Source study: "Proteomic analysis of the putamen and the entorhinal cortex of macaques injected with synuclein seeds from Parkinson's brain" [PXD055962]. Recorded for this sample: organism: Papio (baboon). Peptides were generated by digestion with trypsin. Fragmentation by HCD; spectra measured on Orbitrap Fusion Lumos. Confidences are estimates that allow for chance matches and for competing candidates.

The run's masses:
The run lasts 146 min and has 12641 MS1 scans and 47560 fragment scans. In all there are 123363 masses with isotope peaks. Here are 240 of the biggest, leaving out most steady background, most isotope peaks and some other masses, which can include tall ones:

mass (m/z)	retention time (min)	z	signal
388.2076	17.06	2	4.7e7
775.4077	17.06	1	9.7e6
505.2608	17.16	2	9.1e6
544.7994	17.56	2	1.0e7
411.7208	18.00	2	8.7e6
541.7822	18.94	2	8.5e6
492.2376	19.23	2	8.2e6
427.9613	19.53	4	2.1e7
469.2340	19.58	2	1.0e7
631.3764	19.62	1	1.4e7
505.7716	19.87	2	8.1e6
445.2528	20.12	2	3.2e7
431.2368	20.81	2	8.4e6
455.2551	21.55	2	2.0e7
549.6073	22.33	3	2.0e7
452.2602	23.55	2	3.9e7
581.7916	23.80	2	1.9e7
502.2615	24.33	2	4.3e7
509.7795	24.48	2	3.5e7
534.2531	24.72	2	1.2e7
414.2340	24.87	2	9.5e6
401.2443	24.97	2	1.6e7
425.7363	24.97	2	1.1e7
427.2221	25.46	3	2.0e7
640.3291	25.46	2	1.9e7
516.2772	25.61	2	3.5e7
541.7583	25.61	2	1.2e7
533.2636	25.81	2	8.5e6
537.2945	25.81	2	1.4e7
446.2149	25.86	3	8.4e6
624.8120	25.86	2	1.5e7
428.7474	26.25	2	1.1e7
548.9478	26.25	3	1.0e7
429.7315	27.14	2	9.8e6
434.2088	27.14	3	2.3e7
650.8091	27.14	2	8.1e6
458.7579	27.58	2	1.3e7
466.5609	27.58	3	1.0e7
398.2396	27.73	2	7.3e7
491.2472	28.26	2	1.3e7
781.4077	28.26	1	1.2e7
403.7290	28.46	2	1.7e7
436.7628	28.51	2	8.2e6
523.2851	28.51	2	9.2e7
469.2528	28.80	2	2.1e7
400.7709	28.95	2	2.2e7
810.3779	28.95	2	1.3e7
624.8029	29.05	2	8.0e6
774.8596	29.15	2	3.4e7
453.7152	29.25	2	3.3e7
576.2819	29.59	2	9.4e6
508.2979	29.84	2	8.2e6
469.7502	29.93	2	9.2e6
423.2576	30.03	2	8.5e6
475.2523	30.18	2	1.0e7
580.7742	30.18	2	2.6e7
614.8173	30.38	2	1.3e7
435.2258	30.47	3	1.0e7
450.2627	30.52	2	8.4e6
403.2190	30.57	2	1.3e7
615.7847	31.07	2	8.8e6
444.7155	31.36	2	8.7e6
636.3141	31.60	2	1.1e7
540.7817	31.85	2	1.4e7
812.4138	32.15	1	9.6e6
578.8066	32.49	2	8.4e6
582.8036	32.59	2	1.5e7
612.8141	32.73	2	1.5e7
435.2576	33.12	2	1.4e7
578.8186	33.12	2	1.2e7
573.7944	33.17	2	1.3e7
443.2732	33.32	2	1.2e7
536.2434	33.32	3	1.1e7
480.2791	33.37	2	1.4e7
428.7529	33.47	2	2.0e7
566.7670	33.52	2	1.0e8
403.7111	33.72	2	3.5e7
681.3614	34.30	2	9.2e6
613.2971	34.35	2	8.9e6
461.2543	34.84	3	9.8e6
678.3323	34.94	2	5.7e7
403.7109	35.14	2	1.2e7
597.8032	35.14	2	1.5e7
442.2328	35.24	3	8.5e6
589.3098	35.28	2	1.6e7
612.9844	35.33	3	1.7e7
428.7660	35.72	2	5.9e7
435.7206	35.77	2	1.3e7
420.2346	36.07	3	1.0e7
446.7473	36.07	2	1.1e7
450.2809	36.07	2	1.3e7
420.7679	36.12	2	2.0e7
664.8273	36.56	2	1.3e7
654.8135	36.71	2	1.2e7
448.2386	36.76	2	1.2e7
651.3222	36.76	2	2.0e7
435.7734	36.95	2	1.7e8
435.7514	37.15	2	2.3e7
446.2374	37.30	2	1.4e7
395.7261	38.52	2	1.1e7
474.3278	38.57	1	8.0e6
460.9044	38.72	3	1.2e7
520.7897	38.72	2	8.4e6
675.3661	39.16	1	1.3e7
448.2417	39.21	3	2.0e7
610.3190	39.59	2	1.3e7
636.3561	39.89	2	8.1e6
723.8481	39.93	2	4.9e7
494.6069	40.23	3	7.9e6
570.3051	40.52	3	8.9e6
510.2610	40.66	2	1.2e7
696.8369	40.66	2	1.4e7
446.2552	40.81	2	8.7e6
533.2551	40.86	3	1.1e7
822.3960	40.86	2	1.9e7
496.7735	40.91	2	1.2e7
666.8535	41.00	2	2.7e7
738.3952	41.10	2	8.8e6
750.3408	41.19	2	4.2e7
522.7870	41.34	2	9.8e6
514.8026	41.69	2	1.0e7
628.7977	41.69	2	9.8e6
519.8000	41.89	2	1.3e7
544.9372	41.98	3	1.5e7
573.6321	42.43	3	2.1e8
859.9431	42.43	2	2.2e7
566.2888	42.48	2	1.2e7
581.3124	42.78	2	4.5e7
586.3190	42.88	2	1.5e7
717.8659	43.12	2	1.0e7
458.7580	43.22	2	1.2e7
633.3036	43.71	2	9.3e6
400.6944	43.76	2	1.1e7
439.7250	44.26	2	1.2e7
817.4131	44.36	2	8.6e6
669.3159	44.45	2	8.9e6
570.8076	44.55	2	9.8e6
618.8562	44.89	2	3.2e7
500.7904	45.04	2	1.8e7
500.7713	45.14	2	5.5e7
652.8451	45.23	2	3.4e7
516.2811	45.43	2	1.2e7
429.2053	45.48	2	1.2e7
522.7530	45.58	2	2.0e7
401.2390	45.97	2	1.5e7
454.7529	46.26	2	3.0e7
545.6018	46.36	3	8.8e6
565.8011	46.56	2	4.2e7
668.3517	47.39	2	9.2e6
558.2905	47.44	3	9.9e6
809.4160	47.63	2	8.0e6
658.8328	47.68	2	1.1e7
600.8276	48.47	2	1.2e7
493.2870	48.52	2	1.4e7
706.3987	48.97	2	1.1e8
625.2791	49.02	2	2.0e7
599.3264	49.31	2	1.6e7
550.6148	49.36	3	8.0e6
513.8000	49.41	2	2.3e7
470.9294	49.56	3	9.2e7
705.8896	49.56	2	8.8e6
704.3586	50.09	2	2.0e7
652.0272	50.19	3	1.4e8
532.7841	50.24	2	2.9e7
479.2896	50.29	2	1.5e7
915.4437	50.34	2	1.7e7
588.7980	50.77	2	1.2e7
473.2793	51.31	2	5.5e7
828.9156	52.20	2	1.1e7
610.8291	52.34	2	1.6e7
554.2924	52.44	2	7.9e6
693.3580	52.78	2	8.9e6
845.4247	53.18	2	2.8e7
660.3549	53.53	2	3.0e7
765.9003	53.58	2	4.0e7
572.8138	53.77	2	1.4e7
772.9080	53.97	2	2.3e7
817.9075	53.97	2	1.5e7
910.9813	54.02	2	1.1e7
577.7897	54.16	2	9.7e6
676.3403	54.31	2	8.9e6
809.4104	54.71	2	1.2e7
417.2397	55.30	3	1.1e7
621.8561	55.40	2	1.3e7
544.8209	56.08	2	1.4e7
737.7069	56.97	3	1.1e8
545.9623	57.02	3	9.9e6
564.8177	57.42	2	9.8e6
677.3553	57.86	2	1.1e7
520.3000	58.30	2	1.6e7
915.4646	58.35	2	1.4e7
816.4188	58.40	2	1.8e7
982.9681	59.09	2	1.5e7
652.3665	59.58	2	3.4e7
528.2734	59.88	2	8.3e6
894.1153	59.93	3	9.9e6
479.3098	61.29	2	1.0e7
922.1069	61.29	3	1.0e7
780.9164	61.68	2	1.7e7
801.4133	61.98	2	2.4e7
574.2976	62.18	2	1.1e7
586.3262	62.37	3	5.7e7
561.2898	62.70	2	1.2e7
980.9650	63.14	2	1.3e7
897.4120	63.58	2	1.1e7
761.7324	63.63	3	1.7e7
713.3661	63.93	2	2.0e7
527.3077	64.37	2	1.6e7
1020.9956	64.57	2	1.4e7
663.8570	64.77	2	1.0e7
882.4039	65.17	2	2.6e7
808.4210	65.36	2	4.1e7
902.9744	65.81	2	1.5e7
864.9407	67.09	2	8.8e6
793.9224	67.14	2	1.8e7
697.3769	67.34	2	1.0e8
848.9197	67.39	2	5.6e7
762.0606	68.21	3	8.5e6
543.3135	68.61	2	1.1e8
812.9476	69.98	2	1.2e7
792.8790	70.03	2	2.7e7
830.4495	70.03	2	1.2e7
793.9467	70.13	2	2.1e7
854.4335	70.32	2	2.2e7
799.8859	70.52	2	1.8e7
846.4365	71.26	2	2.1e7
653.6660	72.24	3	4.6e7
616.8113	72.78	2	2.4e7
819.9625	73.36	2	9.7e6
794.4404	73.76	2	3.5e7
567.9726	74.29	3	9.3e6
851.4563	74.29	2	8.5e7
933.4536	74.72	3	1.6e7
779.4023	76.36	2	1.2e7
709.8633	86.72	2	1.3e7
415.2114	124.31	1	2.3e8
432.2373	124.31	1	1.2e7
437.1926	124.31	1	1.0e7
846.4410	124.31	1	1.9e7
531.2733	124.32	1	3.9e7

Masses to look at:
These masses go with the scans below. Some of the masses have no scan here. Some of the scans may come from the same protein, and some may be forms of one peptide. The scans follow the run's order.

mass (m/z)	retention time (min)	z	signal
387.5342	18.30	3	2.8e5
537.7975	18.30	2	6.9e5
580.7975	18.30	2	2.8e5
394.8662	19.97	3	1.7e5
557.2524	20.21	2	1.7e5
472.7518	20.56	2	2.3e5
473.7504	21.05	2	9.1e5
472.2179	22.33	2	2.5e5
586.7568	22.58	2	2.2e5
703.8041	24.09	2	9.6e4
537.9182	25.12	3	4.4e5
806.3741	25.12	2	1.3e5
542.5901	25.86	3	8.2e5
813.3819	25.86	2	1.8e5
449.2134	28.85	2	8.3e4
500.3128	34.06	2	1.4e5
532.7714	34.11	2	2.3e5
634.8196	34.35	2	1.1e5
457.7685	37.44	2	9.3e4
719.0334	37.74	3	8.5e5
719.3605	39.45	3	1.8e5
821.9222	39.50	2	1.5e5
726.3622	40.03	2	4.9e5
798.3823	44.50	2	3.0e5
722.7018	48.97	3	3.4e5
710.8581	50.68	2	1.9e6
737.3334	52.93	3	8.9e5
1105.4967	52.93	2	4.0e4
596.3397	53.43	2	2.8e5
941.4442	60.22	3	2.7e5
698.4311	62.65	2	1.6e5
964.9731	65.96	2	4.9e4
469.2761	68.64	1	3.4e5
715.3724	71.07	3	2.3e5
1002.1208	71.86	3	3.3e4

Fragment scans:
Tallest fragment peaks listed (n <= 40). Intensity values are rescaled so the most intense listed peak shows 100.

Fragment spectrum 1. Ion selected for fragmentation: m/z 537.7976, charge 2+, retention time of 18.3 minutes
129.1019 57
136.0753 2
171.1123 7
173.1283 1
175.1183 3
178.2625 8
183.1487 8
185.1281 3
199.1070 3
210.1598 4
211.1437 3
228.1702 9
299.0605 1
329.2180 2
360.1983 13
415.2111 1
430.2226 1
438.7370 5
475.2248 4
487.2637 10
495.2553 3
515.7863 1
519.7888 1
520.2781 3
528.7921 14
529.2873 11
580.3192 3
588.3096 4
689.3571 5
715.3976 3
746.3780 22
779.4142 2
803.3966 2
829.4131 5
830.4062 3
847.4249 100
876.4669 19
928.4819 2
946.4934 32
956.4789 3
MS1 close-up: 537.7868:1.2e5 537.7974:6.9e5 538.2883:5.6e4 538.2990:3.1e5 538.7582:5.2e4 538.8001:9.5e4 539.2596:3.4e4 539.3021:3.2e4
Peak labels: y1 at 175.1183; b2-H2O at 210.1598; b2-NH3 at 211.1437; b2 at 228.1702; b3 at 329.2180; y3 at 360.1983; y8-H2O 2+ at 415.2111; y4 at 475.2248; p-H2O 2+ at 528.7921; p-NH3 2+ at 529.2873; y5 at 588.3096; y6 at 689.3571; b7 at 715.3976; y7 at 746.3780; y8-H2O at 829.4131; y8-NH3 at 830.4062; y8 at 847.4249; y9-H2O at 928.4819; y9 at 946.4934
Proposed sequence: KVTGTLDANR
Probability: 0.99
From: Fascin (FSCN1, A0A8I5NP93, Papio anubis)

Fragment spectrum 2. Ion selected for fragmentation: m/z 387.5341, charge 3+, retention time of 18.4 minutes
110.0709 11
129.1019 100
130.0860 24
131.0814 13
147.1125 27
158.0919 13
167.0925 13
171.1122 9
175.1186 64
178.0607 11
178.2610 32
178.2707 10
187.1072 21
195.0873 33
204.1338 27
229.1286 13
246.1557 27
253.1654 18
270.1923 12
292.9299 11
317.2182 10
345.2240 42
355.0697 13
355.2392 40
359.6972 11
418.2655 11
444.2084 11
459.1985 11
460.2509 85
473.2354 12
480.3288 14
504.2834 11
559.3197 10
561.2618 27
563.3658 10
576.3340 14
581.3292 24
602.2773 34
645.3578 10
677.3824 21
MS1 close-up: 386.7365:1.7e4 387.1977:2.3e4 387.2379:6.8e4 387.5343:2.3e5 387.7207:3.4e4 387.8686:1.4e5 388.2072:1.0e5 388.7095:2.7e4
Peak labels: a2 at 131.0814; y1-NH3 at 158.0919; y1 at 175.1186; y2-NH3 at 229.1286; y2 at 246.1557; y3 at 345.2240; int. KGEE at 444.2084; y4 at 460.2509; b5 at 473.2354; y5 at 559.3197; b6 at 602.2773
Proposed sequence: SAKGEEVDVAR
Probability: 0.99
From: Uncharacterized protein (A0A2I3LYP1, Papio anubis)
Probably co-isolated: GHYTIGK (2+), giving y1 at 147.1125; b2 at 195.0873; y2 at 204.1338; y3 at 317.2182; y4 at 418.2655; b4 at 459.1985; y5 at 581.3292

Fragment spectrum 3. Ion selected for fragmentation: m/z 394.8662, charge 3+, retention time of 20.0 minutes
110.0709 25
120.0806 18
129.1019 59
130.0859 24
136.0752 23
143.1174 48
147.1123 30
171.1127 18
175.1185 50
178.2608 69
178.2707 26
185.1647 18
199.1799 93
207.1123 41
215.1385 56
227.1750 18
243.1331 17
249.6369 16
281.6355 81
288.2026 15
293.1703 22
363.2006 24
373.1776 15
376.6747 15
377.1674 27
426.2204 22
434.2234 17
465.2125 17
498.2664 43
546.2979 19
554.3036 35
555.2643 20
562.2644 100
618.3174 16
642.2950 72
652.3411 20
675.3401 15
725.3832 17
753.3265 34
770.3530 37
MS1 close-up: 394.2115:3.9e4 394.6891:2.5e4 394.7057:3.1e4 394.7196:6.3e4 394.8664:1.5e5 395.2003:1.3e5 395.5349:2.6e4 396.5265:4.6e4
Peak labels: immonium H at 110.0709; y1 at 175.1185; a2 at 215.1385; b2 at 243.1331; y6-H2O 2+ at 376.6747; y6-NH3 2+ at 377.1674; y3 at 426.2204; y4 at 555.2643; y5 at 642.2950; y6-NH3 at 753.3265; y6 at 770.3530
Proposed sequence: LEGLQSENHR
Probability: 0.99
From: Gamma-aminobutyric acid type B receptor subunit 2 (GABBR2, A0A096P125, Papio anubis)

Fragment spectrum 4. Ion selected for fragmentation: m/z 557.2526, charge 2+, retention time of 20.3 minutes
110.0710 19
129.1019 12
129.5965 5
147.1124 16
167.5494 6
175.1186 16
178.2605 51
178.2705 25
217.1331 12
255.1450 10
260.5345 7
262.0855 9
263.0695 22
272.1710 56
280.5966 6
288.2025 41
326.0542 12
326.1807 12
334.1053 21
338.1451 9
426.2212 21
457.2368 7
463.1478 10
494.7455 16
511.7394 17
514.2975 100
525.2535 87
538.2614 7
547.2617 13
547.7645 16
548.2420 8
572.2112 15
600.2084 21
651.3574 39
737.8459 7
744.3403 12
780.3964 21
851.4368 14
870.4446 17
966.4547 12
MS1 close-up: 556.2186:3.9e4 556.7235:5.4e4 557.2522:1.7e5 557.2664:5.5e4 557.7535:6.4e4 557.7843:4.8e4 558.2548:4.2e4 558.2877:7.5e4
Peak labels: immonium H at 110.0710; y1 at 175.1186; b2 at 263.0695; y2 at 288.2025; y5 2+ at 326.1807; b3 at 334.1053; int. AEH at 338.1451; y7 2+ at 426.2212; b4 at 463.1478; y4 at 514.2975; p-CH4SO 2+ at 525.2535; p-H2O 2+ at 548.2420; a5 at 572.2112; b5 at 600.2084; y5 at 651.3574; y6 at 780.3964; y7 at 851.4368; y8 at 966.4547
Proposed sequence: M[+15.9949]DAEHPELR
Probability: 0.99
From: Secernin 1 (A0A096MSI2, Papio anubis)

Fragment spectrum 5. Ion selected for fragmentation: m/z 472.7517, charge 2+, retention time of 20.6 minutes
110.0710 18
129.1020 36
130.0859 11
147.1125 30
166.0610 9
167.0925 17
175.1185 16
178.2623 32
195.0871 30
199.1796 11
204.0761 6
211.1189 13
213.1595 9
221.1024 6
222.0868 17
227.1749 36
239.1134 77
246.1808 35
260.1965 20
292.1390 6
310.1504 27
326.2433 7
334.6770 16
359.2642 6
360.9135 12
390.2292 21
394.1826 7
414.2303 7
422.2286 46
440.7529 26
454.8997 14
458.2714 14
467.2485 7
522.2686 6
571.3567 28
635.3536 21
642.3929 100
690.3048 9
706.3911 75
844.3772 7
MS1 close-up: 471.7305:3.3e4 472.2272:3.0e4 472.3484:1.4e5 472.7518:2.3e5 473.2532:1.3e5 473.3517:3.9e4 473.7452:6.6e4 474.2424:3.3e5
Peak labels: immonium H at 110.0710; y1 at 175.1185; a2 at 211.1189; b2-H2O at 221.1024; b2 at 239.1134; b3-H2O at 292.1390; b3 at 310.1504; y7-CH4SO 2+ at 390.2292; y7 2+ at 422.2286; p-CH4SO 2+ at 440.7529; y4-CH4SO at 458.2714; y4 at 522.2686; y5-CH4SO at 571.3567; y5 at 635.3536; y6-CH4SO at 642.3929; y6 at 706.3911
Proposed sequence: THAIM[+15.9949]ISR
Probability: 0.99
From: Secernin 1 (A0A096MSI2, Papio anubis)

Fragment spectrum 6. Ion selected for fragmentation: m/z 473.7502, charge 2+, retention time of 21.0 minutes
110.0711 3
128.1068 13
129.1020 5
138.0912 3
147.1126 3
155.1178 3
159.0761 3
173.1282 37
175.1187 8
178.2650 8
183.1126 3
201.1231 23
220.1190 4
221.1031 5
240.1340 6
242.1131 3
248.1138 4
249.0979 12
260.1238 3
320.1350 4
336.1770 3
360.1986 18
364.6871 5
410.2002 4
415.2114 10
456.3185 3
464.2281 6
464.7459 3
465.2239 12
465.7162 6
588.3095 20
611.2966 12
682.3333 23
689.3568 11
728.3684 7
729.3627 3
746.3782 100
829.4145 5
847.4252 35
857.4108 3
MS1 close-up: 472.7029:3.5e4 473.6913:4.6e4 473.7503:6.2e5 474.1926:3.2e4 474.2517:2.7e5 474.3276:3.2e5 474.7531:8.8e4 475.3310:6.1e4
Compared with scan 1, this peptide measures about 128.09 Da lighter. Recurring here: scan 1's y1, y3, y5, y6, y7 and y8. Shifted by that mass: that scan's b3 to 201.1231 (b2 here).
Peak labels: int. TG at 159.0761; a2 at 173.1282; y1 at 175.1187; b2-H2O at 183.1126; b2 at 201.1231; b3-H2O at 240.1340; int. TGT-H2O at 242.1131; int. TGT at 260.1238; y6-H2O 2+ at 336.1770; y3 at 360.1986; y7-H2O 2+ at 364.6871; y8-H2O 2+ at 415.2114; p-H2O 2+ at 464.7459; y5 at 588.3095; y6 at 689.3568; y7-H2O at 728.3684; y7 at 746.3782; y8-H2O at 829.4145; y8 at 847.4252
Proposed sequence: VTGTLDANR
Probability: 0.99
From: Fascin (FSCN1, A0A8I5NP93, Papio anubis)

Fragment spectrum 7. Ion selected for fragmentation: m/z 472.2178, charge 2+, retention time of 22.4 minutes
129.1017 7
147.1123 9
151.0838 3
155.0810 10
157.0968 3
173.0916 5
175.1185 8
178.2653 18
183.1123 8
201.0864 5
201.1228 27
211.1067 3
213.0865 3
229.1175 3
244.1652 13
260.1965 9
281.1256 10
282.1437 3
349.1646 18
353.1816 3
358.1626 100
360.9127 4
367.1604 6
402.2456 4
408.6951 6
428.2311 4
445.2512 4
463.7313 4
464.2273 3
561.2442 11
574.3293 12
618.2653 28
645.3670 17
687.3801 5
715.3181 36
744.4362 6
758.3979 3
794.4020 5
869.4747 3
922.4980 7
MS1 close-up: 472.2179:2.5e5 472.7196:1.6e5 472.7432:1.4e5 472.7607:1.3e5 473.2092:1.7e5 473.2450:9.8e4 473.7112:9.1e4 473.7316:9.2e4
Peak labels: int. PG at 155.0810; y1 at 175.1185; a2 at 201.1228; b2-H2O at 211.1067; int. PD at 213.0865; b2 at 229.1175; y4 2+ at 281.1256; y2 at 349.1646; y6 2+ at 358.1626; int. PGPD at 367.1604; y4 at 561.2442; y5 at 618.2653; y6 at 715.3181
Proposed sequence: EVPGPDC[+71.0371]R
Probability: 0.75
From: Fascin (FSCN1, A0A8I5NP93, Papio anubis), if the peptide is right

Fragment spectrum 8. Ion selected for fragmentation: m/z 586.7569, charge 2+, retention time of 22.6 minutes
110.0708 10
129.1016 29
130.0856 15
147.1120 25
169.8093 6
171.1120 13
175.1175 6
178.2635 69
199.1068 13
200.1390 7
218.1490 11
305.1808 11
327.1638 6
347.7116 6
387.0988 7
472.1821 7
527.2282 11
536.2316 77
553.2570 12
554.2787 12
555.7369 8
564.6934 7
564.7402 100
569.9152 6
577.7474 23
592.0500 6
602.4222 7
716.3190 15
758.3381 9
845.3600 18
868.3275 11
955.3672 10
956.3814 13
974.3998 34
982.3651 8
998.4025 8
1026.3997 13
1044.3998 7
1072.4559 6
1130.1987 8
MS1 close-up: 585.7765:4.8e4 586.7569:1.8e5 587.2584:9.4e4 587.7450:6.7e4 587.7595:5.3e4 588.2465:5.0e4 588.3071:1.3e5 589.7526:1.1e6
Peak labels: y1-H2O at 129.1016; y1-NH3 at 130.0856; y1 at 147.1120; a2 at 171.1120; b2 at 199.1068; y2-H2O at 200.1390; y2 at 218.1490; y3 at 305.1808; y9-H2O 2+ at 527.2282; y9 2+ at 536.2316; y5 at 553.2570; p-H2O 2+ at 577.7474; y6 at 716.3190; y7 at 845.3600; b7 at 868.3275; b8 at 955.3672; y8 at 974.3998; a9 at 998.4025; b9 at 1026.3997
Proposed sequence: TPEEYPESAK with a sodium ion in place of a proton (+21.982 Da); the site is not settled
Probability: 0.90
From: Uncharacterized protein (A0A2I3LYP1, Papio anubis)

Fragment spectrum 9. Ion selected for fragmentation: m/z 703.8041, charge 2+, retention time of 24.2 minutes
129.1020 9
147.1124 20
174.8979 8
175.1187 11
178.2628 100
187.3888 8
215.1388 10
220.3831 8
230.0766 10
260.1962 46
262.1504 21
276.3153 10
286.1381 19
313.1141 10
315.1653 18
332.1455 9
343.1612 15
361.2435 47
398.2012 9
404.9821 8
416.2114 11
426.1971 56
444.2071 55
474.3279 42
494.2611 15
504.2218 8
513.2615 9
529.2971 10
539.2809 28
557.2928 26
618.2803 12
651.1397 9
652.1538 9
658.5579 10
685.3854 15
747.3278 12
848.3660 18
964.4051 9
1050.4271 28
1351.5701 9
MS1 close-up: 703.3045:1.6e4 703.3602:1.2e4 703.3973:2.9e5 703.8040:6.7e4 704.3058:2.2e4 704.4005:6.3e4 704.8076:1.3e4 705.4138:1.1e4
Peak labels: y1 at 175.1187; b3 at 286.1381; a5 at 416.2114; b5-H2O at 426.1971; b5 at 444.2071; y6 at 618.2803; y7 at 747.3278; y8 at 848.3660; y10 at 1050.4271
Proposed sequence: LGDASDTEAADGER
Probability: 0.99
From: Centrosomal protein 170B (CEP170B, A0A096NK34, Papio anubis)

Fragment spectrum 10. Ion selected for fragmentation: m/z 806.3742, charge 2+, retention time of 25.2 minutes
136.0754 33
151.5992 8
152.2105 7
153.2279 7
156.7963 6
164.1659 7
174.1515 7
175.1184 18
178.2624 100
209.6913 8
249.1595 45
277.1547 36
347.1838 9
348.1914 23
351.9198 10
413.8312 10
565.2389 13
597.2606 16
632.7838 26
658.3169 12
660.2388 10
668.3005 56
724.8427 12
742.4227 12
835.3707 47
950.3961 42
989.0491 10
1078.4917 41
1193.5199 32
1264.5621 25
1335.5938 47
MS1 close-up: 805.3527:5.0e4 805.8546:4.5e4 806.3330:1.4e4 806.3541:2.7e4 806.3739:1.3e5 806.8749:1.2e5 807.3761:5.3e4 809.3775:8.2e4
Peak labels: immonium Y at 136.0754; y1 at 175.1184; a2 at 249.1595; b2 at 277.1547; b3 at 348.1914; y4 at 565.2389; y10 2+ at 597.2606; y11 2+ at 632.7838; y12 2+ at 668.3005; y13 2+ at 724.8427; y7 at 835.3707; y8 at 950.3961; y9 at 1078.4917; y10 at 1193.5199; y11 at 1264.5621; y12 at 1335.5938
Proposed sequence: YLAADKDGNVTC[+57.0215]ER
Probability: 0.99
From: Fascin (FSCN1, A0A8I5NP93, Papio anubis)

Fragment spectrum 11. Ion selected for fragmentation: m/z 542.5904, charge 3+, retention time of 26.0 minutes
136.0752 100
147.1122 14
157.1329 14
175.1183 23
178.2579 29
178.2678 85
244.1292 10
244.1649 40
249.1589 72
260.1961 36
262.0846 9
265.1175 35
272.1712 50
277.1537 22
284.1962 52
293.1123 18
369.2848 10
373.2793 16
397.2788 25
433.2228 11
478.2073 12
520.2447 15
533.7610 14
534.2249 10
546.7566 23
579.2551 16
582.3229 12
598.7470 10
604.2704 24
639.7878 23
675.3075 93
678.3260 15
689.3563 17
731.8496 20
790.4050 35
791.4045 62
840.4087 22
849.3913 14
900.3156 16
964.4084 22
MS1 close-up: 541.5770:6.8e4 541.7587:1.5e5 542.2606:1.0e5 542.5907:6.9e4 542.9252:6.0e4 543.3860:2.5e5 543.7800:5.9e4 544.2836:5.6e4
Compared with scan 10, this peptide measures about 14.02 Da heavier. Recurring here: that scan's b2 and y1. Moved by the same mass, divided by the ion's charge: scan 10's y4 to 579.2551, y7 to 849.3913, y8 to 964.4084, y10 2+ to 604.2704, y11 2+ to 639.7878.
Peak labels: immonium Y at 136.0752; y1 at 175.1183; int. DK at 244.1292; a2 at 249.1589; int. TC[+57.0215] at 262.0846; b2 at 277.1537; y3 at 478.2073; y9 2+ at 546.7566; y4 at 579.2551; y10 2+ at 604.2704; y11 2+ at 639.7878; y12 2+ at 675.3075; y5 at 678.3260; y13 2+ at 731.8496; y7 at 849.3913; y8 at 964.4084
Proposed sequence: YLAADKDGNVTC[+57.0215]E[+14.0157]R
Probability: 0.90
From: Fascin (FSCN1, A0A8I5NP93, Papio anubis)

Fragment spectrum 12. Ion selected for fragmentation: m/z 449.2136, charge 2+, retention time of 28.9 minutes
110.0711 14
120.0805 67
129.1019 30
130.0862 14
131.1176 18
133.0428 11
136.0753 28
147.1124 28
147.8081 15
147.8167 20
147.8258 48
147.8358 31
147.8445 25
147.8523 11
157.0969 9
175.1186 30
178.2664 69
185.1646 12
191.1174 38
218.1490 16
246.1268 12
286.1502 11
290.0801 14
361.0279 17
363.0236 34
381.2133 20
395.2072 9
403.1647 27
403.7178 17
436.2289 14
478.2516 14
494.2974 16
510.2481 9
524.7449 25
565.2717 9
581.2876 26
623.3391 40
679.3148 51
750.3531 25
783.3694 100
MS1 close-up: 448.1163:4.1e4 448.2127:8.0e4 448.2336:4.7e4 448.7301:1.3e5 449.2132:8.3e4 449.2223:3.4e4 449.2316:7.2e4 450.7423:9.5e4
Peak labels: immonium F at 120.0805; y1 at 175.1186; a2 at 191.1174; y3 at 436.2289; y4 at 565.2717; y5 at 679.3148; y6 at 750.3531
Proposed sequence: FANEFNR
Probability: 0.99
From: Receptor interacting serine/threonine kinase 1 (RIPK1, A0A8I5NJE1, Papio anubis)
Probably co-isolated: IC[+57.0215]ELYAK (2+), giving y1 at 147.1124; y2 at 218.1490; y3 at 381.2133; b3 at 403.1647; y4 at 494.2974; y5 at 623.3391; y6 at 783.3694

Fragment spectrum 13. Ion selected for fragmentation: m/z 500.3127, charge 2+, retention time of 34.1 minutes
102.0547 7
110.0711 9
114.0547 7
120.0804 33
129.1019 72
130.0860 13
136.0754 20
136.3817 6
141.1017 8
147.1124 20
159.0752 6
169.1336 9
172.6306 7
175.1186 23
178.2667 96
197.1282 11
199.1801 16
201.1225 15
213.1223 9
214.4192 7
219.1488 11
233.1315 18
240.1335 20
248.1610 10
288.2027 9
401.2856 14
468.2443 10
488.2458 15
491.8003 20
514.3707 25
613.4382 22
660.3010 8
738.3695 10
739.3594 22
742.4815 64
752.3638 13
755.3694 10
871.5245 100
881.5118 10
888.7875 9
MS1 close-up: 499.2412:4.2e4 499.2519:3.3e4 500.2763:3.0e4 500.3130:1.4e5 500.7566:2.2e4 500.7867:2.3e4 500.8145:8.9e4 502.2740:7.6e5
Peak labels: immonium E at 102.0547; y1 at 175.1186; b2-H2O at 240.1335; y2 at 288.2027; y3 at 401.2856; b4-H2O at 468.2443; p-NH3 2+ at 491.8003; y4 at 514.3707; y5 at 613.4382; y6 at 742.4815; y7 at 871.5245
Proposed sequence: KEEVLILR
Probability: 0.99
From: Unconventional myosin-Va (A0A2I3M3W9, Papio anubis)

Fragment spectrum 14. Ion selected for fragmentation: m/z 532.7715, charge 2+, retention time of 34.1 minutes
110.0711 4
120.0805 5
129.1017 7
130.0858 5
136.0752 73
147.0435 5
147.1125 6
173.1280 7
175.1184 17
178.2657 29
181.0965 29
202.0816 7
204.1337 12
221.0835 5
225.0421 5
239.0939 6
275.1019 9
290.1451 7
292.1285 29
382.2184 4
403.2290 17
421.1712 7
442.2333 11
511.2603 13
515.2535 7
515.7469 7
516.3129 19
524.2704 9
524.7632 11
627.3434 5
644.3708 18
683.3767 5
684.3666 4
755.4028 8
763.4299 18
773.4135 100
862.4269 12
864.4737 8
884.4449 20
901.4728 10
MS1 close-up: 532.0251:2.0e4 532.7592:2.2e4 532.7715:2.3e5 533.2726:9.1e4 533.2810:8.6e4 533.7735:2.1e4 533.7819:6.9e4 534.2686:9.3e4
Peak labels: immonium Y at 136.0752; y1 at 175.1184; b2-NH3 at 275.1019; y2 at 290.1451; b2 at 292.1285; y3 at 403.2290; b3 at 421.1712; y7-H2O 2+ at 442.2333; y4 at 516.3129; y5-NH3 at 627.3434; y5 at 644.3708; y6-H2O at 755.4028; y6 at 773.4135; y7-NH3 at 884.4449; y7 at 901.4728
Proposed sequence: YQEQLLDR
Probability: 0.99
From: Charged multivesicular body protein 6 (CHMP6, A0A096NTD0, Papio anubis)

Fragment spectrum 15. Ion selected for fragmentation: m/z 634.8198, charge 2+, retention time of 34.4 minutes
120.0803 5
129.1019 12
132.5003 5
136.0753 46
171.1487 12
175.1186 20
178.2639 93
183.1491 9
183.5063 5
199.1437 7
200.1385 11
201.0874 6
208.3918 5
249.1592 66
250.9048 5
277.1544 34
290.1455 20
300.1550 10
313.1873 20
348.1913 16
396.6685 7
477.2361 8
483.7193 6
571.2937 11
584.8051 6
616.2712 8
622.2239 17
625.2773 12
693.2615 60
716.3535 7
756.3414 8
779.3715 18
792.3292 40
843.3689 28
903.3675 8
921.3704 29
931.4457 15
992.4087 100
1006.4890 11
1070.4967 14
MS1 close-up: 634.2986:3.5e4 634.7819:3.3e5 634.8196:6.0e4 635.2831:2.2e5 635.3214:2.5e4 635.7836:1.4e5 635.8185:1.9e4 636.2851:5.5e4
Peak labels: a2 at 171.1487; y1 at 175.1186; b2 at 199.1437; b3 at 313.1873; y6 at 756.3414; y7-CH4SO at 779.3715; y7 at 843.3689; y9 at 1070.4967
Proposed sequence: VVNISSM[+15.9949]M[+15.9949]SLR
Probability: 0.90
From: Carbonyl reductase [NADPH] 1 (CBR1, A0A8I5MZG4, Papio anubis)
Probably co-isolated: YLAEVAC[+57.0215]GDDR (2+), giving b2 at 277.1544; y2 at 290.1455; b3 at 348.1913; b4 at 477.2361; y5 at 622.2239; y6 at 693.2615; y7 at 792.3292; y8 at 921.3704; y9 at 992.4087

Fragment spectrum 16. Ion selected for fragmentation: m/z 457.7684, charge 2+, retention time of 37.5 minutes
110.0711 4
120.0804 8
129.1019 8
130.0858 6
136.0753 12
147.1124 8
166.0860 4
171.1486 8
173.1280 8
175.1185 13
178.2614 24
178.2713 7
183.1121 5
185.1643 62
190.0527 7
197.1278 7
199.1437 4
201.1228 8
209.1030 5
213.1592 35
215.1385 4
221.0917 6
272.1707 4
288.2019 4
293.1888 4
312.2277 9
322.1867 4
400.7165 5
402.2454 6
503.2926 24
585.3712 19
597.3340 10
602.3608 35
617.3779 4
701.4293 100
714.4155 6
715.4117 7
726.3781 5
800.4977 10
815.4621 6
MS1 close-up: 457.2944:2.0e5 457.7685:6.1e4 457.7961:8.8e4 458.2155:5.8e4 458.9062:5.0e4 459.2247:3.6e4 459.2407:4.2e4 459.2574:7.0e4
Peak labels: a2 at 173.1280; y1 at 175.1185; b2-H2O at 183.1121; b2 at 201.1228; y2 at 288.2019; y5 2+ at 293.1888; y5 at 585.3712; y6 at 714.4155; y7 at 815.4621
Proposed sequence: VTEPSILR
Probability: 0.90
From: plus-end-directed kinesin ATPase (KIF1A, A0A096MVN4, Papio anubis)

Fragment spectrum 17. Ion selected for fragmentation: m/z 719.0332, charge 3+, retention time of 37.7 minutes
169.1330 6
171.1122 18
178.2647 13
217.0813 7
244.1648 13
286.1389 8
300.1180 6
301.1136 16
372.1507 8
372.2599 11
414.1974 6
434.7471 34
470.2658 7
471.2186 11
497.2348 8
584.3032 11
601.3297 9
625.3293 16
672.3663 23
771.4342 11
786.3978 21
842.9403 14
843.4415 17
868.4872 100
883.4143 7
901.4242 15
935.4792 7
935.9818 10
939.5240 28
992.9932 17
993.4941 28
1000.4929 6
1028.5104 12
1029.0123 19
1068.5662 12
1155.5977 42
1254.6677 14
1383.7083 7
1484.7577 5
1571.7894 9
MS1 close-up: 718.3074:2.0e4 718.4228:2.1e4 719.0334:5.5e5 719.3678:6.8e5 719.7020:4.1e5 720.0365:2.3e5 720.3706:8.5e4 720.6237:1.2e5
Peak labels: b2 at 171.1122; int. SE at 217.0813; y2 at 244.1648; b3 at 286.1389; int. DGQ at 301.1136; int. ADGQ at 372.1507; y3 at 372.2599; int. DGQI at 414.1974; y8 2+ at 434.7471; y9 2+ at 470.2658; b5 at 471.2186; int. PVAND at 497.2348; b6 at 584.3032; y5 at 601.3297; int. PVANDK at 625.3293; y6 at 672.3663; y7 at 771.4342; y15 2+ at 786.3978; y16 2+ at 842.9403; y16 2+ 13C at 843.4415; y8 at 868.4872; b9-H2O at 883.4143; b9 at 901.4242; y18 2+ at 935.4792; y18 2+ 13C at 935.9818; y9 at 939.5240; y19 2+ at 992.9932; y19 2+ 13C at 993.4941; b10 at 1000.4929; y20 2+ at 1028.5104; y20 2+ 13C at 1029.0123; y10 at 1068.5662; y11 at 1155.5977; y12 at 1254.6677; y13 at 1383.7083; y14 at 1484.7577; y15 at 1571.7894
Proposed sequence: VADGQISTEVSEAPVANDKPK
Probability: 0.99
From: Transporter (SLC6A1, A0A2I3M859, Papio anubis)

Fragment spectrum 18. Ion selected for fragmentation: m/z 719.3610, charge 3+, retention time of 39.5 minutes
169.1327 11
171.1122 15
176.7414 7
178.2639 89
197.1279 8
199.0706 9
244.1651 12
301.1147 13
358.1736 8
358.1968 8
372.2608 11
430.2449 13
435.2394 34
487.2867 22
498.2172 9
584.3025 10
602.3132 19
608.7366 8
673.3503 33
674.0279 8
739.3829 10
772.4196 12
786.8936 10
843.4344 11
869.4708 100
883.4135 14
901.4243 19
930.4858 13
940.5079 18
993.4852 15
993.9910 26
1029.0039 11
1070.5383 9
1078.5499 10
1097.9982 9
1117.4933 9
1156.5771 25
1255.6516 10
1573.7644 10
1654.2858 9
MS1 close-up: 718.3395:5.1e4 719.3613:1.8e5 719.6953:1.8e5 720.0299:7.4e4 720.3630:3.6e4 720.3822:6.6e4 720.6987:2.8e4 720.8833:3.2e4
Compared with scan 17, the neutral mass is about 0.98 Da heavier. Shared peaks include scan 17's b2, b6, b9, y2 and y3. Moved by the same mass, divided by the ion's charge: that scan's y5 to 602.3132, y6 to 673.3503, y7 to 772.4196, y8 to 869.4708, y8 2+ to 435.2394.
Peak labels: int. PV-CO at 169.1327; b2 at 171.1122; int. PV at 197.1279; y2 at 244.1651; int. DGQ at 301.1147; y3 at 372.2608; y8 2+ at 435.2394; y4 at 487.2867; int. PVAN[+0.9840]D at 498.2172; b6 at 584.3025; y5 at 602.3132; y6 at 673.3503; y7 at 772.4196; y15 2+ at 786.8936; y16 2+ at 843.4344; y8 at 869.4708; b9-H2O at 883.4135; b9 at 901.4243; y9 at 940.5079; y19 2+ at 993.4852; y19 2+ 13C at 993.9910; y20 2+ at 1029.0039; y11 at 1156.5771; y12 at 1255.6516
Proposed sequence: VADGQISTEVSEAPVAN[+0.9840]DKPK
Probability: 0.99
From: Transporter (SLC6A1, A0A2I3M859, Papio anubis)

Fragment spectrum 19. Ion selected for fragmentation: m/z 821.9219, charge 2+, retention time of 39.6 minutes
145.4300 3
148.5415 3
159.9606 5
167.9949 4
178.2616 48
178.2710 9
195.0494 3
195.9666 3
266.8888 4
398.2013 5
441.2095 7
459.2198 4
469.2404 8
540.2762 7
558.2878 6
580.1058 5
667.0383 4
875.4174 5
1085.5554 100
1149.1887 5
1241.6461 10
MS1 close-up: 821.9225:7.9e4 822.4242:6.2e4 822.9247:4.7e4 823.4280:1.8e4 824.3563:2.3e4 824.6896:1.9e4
Peak labels: b6-H2O at 441.2095; b6 at 459.2198; b7-H2O at 540.2762; b7 at 558.2878; y8 at 875.4174; y10 at 1085.5554; y12 at 1241.6461
Proposed sequence: AASATGVPLEASGEQVR
Probability: 0.90
From: Centrosomal protein 170B (CEP170B, A0A096NK34, Papio anubis)

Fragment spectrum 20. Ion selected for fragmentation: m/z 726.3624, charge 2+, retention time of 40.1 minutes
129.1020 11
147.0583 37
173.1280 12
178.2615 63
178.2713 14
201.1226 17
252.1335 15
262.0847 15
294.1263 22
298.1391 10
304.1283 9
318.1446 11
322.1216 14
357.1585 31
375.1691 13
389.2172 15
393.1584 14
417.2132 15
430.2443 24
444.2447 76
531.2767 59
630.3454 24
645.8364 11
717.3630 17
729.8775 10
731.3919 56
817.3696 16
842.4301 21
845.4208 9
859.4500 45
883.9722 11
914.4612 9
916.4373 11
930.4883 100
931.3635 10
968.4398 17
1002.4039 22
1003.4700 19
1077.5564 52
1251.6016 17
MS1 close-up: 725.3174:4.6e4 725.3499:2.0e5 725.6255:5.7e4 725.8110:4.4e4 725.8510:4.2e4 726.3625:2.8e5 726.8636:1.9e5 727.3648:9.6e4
Peak labels: y1-H2O at 129.1020; a2 at 173.1280; b2 at 201.1226; int. SC[+71.0371] at 262.0847; int. C[+71.0371]F-CO at 294.1263; int. PAE at 298.1391; int. C[+71.0371]F at 322.1216; b3-H2O at 357.1585; b3 at 375.1691; int. C[+71.0371]FA at 393.1584; y4 at 444.2447; y5 at 531.2767; y6 at 630.3454; p-H2O 2+ at 717.3630; y7 at 731.3919; y8-NH3 at 842.4301; y8 at 859.4500; y9 at 930.4883; y10 at 1077.5564; y11 at 1251.6016
Proposed sequence: LSC[+71.0371]FAQTVSPAEK
Probability: 0.90
From: Fascin (FSCN1, A0A8I5NP93, Papio anubis)

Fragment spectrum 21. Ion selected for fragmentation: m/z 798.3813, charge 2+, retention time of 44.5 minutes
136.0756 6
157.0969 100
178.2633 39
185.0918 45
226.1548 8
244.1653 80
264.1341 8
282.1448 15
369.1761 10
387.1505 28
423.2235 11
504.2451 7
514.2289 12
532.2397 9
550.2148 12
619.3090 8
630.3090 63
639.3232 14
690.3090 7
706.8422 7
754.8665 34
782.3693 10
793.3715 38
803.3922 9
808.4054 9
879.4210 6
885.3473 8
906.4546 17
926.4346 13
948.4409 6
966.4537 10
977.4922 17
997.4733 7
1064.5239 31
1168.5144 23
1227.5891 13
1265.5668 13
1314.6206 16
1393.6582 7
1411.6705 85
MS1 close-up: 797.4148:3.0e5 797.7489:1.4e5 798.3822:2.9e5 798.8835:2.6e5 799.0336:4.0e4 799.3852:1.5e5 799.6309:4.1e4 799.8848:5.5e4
Peak labels: immonium Y at 136.0756; a2 at 157.0969; b2 at 185.0918; y2-H2O at 226.1548; y2 at 244.1653; b3-H2O at 264.1341; b3 at 282.1448; b4 at 369.1761; int. PSSD at 387.1505; a5 at 504.2451; b5-H2O at 514.2289; b5 at 532.2397; int. PSYSAL at 619.3090; y6 at 630.3090; b7 at 690.3090; y14 2+ at 754.8665; y7 at 793.3715; b8 at 803.3922; y8 at 906.4546; b9-H2O at 948.4409; b9 at 966.4537; y9 at 977.4922; y10 at 1064.5239; y11 at 1227.5891; y12 at 1314.6206; y13-H2O at 1393.6582; y13 at 1411.6705
Proposed sequence: SPPSYSALYPSSDPK
Probability: 0.99
From: Synaptopodin (SYNPO, A0A096N5T1, Papio anubis)

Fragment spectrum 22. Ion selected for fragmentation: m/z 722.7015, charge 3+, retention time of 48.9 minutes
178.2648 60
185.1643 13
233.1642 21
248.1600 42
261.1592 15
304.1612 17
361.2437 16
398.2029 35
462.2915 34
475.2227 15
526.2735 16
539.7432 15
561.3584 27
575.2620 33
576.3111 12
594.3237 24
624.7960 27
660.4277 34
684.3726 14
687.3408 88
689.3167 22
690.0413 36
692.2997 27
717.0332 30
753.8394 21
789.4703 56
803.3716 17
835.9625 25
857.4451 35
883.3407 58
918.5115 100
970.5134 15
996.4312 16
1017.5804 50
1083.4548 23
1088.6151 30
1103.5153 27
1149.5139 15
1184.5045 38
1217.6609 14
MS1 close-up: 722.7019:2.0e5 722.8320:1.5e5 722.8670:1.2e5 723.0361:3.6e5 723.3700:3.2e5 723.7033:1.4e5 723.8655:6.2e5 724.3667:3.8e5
Peak labels: -
Proposed sequence: no peptide assigned

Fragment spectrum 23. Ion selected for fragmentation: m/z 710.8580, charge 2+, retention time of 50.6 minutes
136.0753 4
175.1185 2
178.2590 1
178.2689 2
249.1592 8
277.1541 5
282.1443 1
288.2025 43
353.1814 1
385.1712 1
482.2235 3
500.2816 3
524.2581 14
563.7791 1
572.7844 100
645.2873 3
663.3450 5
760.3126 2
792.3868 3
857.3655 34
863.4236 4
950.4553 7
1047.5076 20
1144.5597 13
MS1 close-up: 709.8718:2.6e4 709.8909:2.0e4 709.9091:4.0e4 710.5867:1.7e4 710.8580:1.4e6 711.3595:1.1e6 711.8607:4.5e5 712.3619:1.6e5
Peak labels: immonium Y at 136.0753; y1 at 175.1185; a2 at 249.1592; b2 at 277.1541; int. PPS at 282.1443; y2 at 288.2025; int. PPSA at 353.1814; int. PSAE at 385.1712; int. PPSAE at 482.2235; y4 at 500.2816; y9 2+ at 524.2581; y10-H2O 2+ at 563.7791; y10 2+ at 572.7844; int. PPSAEY at 645.2873; y5 at 663.3450; y6 at 792.3868; y7 at 863.4236; y8 at 950.4553; y9 at 1047.5076; y10 at 1144.5597
Proposed sequence: LYPPSAEYPDLR
Probability: 0.99
From: Creatine kinase U-type, mitochondrial (CKMT1B, A9X1B6, Papio anubis)

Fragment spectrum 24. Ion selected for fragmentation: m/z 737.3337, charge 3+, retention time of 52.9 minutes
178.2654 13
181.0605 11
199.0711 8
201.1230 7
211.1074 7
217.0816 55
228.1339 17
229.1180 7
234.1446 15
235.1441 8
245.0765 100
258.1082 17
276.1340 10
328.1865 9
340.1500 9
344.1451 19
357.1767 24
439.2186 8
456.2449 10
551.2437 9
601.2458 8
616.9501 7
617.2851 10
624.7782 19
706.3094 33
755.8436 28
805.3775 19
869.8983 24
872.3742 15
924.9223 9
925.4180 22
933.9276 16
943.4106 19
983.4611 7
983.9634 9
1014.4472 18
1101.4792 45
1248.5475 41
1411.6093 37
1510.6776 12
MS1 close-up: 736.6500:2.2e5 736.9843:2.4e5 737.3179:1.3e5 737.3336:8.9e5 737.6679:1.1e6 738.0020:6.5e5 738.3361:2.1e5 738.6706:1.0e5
Peak labels: int. EV-CO at 201.1230; int. EV-H2O at 211.1074; a2 at 217.0816; int. VQ at 228.1339; int. EV at 229.1180; y2 at 234.1446; b2 at 245.0765; int. QE at 258.1082; int. EVV at 328.1865; b3 at 344.1451; int. EVQ at 357.1767; int. VQEV at 456.2449; y10 2+ at 551.2437; b5 at 601.2458; y11 2+ at 624.7782; y12 2+ at 706.3094; y13 2+ at 755.8436; y14 2+ at 805.3775; y15 2+ at 869.8983; y7 at 872.3742; y16-H2O 2+ at 924.9223; y16 2+ at 933.9276; y8 at 943.4106; y17 2+ at 983.4611; y17 2+ 13C at 983.9634; y9 at 1014.4472; y10 at 1101.4792; y11 at 1248.5475; y12 at 1411.6093; y13 at 1510.6776
Proposed sequence: DEVQEVVYFSAADHEQESK
Probability: 0.99
From: Secernin 1 (A0A096MSI2, Papio anubis)

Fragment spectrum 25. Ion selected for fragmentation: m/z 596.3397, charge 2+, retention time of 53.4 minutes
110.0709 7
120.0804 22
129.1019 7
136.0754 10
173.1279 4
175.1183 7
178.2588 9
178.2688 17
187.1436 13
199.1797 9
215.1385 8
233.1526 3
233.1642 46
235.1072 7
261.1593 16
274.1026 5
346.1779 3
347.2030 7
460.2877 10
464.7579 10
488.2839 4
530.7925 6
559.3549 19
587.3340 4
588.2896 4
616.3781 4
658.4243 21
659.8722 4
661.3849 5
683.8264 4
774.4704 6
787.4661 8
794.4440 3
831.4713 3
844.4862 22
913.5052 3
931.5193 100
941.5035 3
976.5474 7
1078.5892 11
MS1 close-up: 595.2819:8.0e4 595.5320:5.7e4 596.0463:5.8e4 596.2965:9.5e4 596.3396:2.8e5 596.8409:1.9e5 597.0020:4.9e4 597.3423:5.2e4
Peak labels: immonium F at 120.0804; y1 at 175.1183; a2 at 233.1642; int. FS at 235.1072; b2 at 261.1593; int. SGE at 274.1026; y3 at 347.2030; y4 at 460.2877; y10-H2O 2+ at 530.7925; y5 at 559.3549; p-H2O 2+ at 587.3340; y6 at 658.4243; y7 at 787.4661; y8 at 844.4862; y9-H2O at 913.5052; y9 at 931.5193; y10 at 1078.5892
Proposed sequence: LFSGEVVLTAR
Probability: 0.99
From: Carbonyl reductase [NADPH] 1 (CBR1, A0A8I5MZG4, Papio anubis)
Probably co-isolated: TLMALGSVAVTK (2+), giving b2 at 215.1385; b3 at 346.1779; y7 at 661.3849; y8 at 774.4704; y10 at 976.5474

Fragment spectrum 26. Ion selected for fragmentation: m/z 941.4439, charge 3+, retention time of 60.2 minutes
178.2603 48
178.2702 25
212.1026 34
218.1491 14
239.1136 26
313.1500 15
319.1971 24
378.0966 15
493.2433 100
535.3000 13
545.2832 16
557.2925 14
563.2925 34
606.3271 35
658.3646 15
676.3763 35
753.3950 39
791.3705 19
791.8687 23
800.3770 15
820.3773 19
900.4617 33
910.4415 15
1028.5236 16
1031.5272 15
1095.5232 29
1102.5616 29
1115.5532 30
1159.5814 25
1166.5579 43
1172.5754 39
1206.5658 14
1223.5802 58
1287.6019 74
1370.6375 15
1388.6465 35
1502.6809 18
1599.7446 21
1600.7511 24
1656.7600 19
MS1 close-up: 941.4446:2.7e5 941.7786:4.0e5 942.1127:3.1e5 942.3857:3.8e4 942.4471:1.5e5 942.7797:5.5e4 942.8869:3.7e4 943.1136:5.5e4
Peak labels: -
Proposed sequence: none found

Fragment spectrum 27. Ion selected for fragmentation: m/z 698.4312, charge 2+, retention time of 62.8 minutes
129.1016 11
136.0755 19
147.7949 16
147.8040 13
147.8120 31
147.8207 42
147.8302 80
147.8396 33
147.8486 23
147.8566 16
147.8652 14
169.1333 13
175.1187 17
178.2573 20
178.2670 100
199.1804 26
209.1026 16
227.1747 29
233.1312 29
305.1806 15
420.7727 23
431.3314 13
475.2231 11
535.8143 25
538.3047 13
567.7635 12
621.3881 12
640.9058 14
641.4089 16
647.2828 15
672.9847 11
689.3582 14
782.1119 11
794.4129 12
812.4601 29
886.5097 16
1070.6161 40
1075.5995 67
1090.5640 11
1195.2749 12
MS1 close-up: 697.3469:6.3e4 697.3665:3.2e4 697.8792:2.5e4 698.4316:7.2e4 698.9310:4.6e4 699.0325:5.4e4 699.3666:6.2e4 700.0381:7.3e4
Peak labels: y1-H2O at 129.1016; a2 at 199.1804; b2 at 227.1747; y11 2+ at 535.8143; y11 at 1070.6161
Proposed sequence: LIVPNSTAGLIIGK
Probability: 0.30
Also possible: IIVPNSTAGLIIGK, probability 0.15
These differ only by I and L, which have the same mass.
From: NOVA alternative splicing regulator 2 (NOVA2, A0A0A0MUF4, Papio anubis), if the peptide is right

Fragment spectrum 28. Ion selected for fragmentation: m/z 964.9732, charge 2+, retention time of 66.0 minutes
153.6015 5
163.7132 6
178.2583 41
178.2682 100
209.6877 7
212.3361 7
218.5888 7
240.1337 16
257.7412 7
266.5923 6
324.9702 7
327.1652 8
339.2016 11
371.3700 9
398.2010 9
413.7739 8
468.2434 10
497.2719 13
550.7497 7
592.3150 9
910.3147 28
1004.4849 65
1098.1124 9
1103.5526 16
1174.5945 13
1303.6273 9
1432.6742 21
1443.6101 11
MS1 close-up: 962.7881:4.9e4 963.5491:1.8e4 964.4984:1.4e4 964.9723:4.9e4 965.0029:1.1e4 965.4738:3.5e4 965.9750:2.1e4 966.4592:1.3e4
Peak labels: int. PAA at 240.1337; b4 at 327.1652; int. PAAV at 339.2016; b5 at 398.2010; int. PAAVE at 468.2434; b6 at 497.2719; y5 at 592.3150; y8 at 1004.4849; y9 at 1103.5526; y10 at 1174.5945; y11 at 1303.6273; y12 at 1432.6742
Proposed sequence: ASPAAVEEAVPEWASC[+71.0371]LK
Probability: 0.35
From: Synaptopodin (SYNPO, A0A096N5T1, Papio anubis), if the peptide is right

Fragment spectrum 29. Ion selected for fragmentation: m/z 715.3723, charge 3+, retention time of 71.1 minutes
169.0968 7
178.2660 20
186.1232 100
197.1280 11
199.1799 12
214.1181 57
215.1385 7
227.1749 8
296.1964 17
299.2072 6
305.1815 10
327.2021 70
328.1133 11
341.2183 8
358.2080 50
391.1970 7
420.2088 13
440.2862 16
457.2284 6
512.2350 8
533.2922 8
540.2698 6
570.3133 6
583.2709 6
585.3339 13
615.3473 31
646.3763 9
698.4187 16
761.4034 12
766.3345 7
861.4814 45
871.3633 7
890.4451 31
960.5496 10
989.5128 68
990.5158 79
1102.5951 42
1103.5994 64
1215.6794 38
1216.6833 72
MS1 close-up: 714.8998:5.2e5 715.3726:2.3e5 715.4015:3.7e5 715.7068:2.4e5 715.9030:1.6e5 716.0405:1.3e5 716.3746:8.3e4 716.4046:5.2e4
Peak labels: b2-H2O at 197.1280; b2 at 215.1385; b3-H2O at 296.1964; y3 at 358.2080; y5 at 585.3339; y6 at 698.4187; y7 at 861.4814; y8 at 960.5496
Proposed sequence: LTVPDDIAANC[+71.0371]VYLNIPNK
Probability: 0.35
From: Uncharacterized protein (A0A2I3LYP1, Papio anubis), if the peptide is right

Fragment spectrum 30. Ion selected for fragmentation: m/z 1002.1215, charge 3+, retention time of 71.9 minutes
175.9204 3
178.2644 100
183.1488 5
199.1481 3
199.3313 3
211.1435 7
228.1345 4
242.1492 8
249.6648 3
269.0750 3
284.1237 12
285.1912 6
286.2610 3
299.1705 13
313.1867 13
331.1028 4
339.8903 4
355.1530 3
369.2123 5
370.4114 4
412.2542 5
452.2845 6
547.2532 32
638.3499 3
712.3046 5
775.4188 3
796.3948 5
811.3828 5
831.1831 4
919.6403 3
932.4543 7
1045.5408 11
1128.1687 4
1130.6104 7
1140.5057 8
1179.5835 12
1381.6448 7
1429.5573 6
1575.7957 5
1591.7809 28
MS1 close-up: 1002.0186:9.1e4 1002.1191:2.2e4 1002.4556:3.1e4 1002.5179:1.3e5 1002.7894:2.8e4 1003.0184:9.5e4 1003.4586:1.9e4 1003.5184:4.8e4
Peak labels: b6 at 712.3046; b7 at 811.3828; y11 at 1179.5835; y25-H2O 2+ at 1381.6448; b12 at 1429.5573; y15 at 1575.7957
Proposed sequence: SHC[+57.0215]LAE[+14.0157]VENDEMPADLPSLAADYVESK
Probability: 0.35
From: Albumin (ALB, A0A096MVE5, Papio anubis), if the peptide is right

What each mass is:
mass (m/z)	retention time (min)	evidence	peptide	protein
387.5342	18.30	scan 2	SAKGEEVDVAR	Uncharacterized protein (A0A2I3LYP1)
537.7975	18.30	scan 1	KVTGTLDANR	FSCN1
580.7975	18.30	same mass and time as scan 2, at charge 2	SAKGEEVDVAR	Uncharacterized protein (A0A2I3LYP1)
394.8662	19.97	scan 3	LEGLQSENHR	GABBR2
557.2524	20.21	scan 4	M[+15.9949]DAEHPELR	Secernin 1 (A0A096MSI2)
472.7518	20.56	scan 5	THAIM[+15.9949]ISR	Secernin 1 (A0A096MSI2)
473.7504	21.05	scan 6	VTGTLDANR	FSCN1
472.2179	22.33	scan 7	EVPGPDC[+71.0371]R (uncertain)	FSCN1, if the peptide is right
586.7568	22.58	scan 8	TPEEYPESAK and a sodium ion in place of a proton (+21.982 Da), position not fixed by the fragments	Uncharacterized protein (A0A2I3LYP1)
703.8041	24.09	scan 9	LGDASDTEAADGER	CEP170B
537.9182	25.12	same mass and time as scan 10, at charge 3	YLAADKDGNVTC[+57.0215]ER	FSCN1
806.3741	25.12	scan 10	YLAADKDGNVTC[+57.0215]ER	FSCN1
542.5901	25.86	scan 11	YLAADKDGNVTC[+57.0215]E[+14.0157]R	FSCN1
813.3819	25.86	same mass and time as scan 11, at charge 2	YLAADKDGNVTC[+57.0215]E[+14.0157]R	FSCN1
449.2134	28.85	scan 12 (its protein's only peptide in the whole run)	FANEFNR	RIPK1 (rests on one peptide)
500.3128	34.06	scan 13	KEEVLILR	Unconventional myosin-Va (A0A2I3M3W9)
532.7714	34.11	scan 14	YQEQLLDR	CHMP6
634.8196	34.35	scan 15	VVNISSM[+15.9949]M[+15.9949]SLR	CBR1
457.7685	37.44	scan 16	VTEPSILR	KIF1A
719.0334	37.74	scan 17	VADGQISTEVSEAPVANDKPK	SLC6A1
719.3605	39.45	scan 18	VADGQISTEVSEAPVAN[+0.9840]DKPK	SLC6A1
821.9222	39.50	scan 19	AASATGVPLEASGEQVR	CEP170B
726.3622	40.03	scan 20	LSC[+71.0371]FAQTVSPAEK	FSCN1
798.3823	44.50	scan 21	SPPSYSALYPSSDPK	SYNPO
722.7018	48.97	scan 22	not assigned	-
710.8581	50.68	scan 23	LYPPSAEYPDLR	CKMT1B
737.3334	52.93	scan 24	DEVQEVVYFSAADHEQESK	Secernin 1 (A0A096MSI2)
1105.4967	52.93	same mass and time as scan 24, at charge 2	DEVQEVVYFSAADHEQESK	Secernin 1 (A0A096MSI2)
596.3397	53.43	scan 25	LFSGEVVLTAR	CBR1
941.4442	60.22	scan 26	not assigned	-
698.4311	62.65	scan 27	LIVPNSTAGLIIGK (only a guess)	NOVA2, if the peptide is right
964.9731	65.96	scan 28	ASPAAVEEAVPEWASC[+71.0371]LK (only a guess)	SYNPO, if the peptide is right
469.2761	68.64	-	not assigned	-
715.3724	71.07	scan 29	LTVPDDIAANC[+71.0371]VYLNIPNK (only a guess)	Uncharacterized protein (A0A2I3LYP1), if the peptide is right
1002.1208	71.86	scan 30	SHC[+57.0215]LAE[+14.0157]VENDEMPADLPSLAADYVESK (only a guess)	ALB, if the peptide is right

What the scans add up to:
- Scans 1, 6, 10, 11 and 20: 4 peptides of Fascin (FSCN1, A0A8I5NP93, Papio anubis). These scans cover residues 69-82, 119-131 and 399-408 of its 493 residues. Scan 7 may belong here too.
- Scans 2 and 8: 2 peptides of Uncharacterized protein (A0A2I3LYP1, Papio anubis). These scans cover residues 32-42 and 238-247 of its 285 residues. Scan 29 may belong here too.
- Scans 4, 5 and 24: 3 peptides of Secernin 1 (A0A096MSI2, Papio anubis). These scans cover residues 99-117, 131-138 and 263-271 of its 480 residues.
- Scans 9 and 19: 2 peptides of Centrosomal protein 170B (CEP170B, A0A096NK34, Papio anubis). These scans cover residues 369-385 and 1131-1144 of its 1554 residues.
- Scans 15 and 25: 2 peptides of Carbonyl reductase [NADPH] 1 (CBR1, A0A8I5MZG4, Papio anubis). These scans cover residues 161-171 and 268-278 of its 410 residues.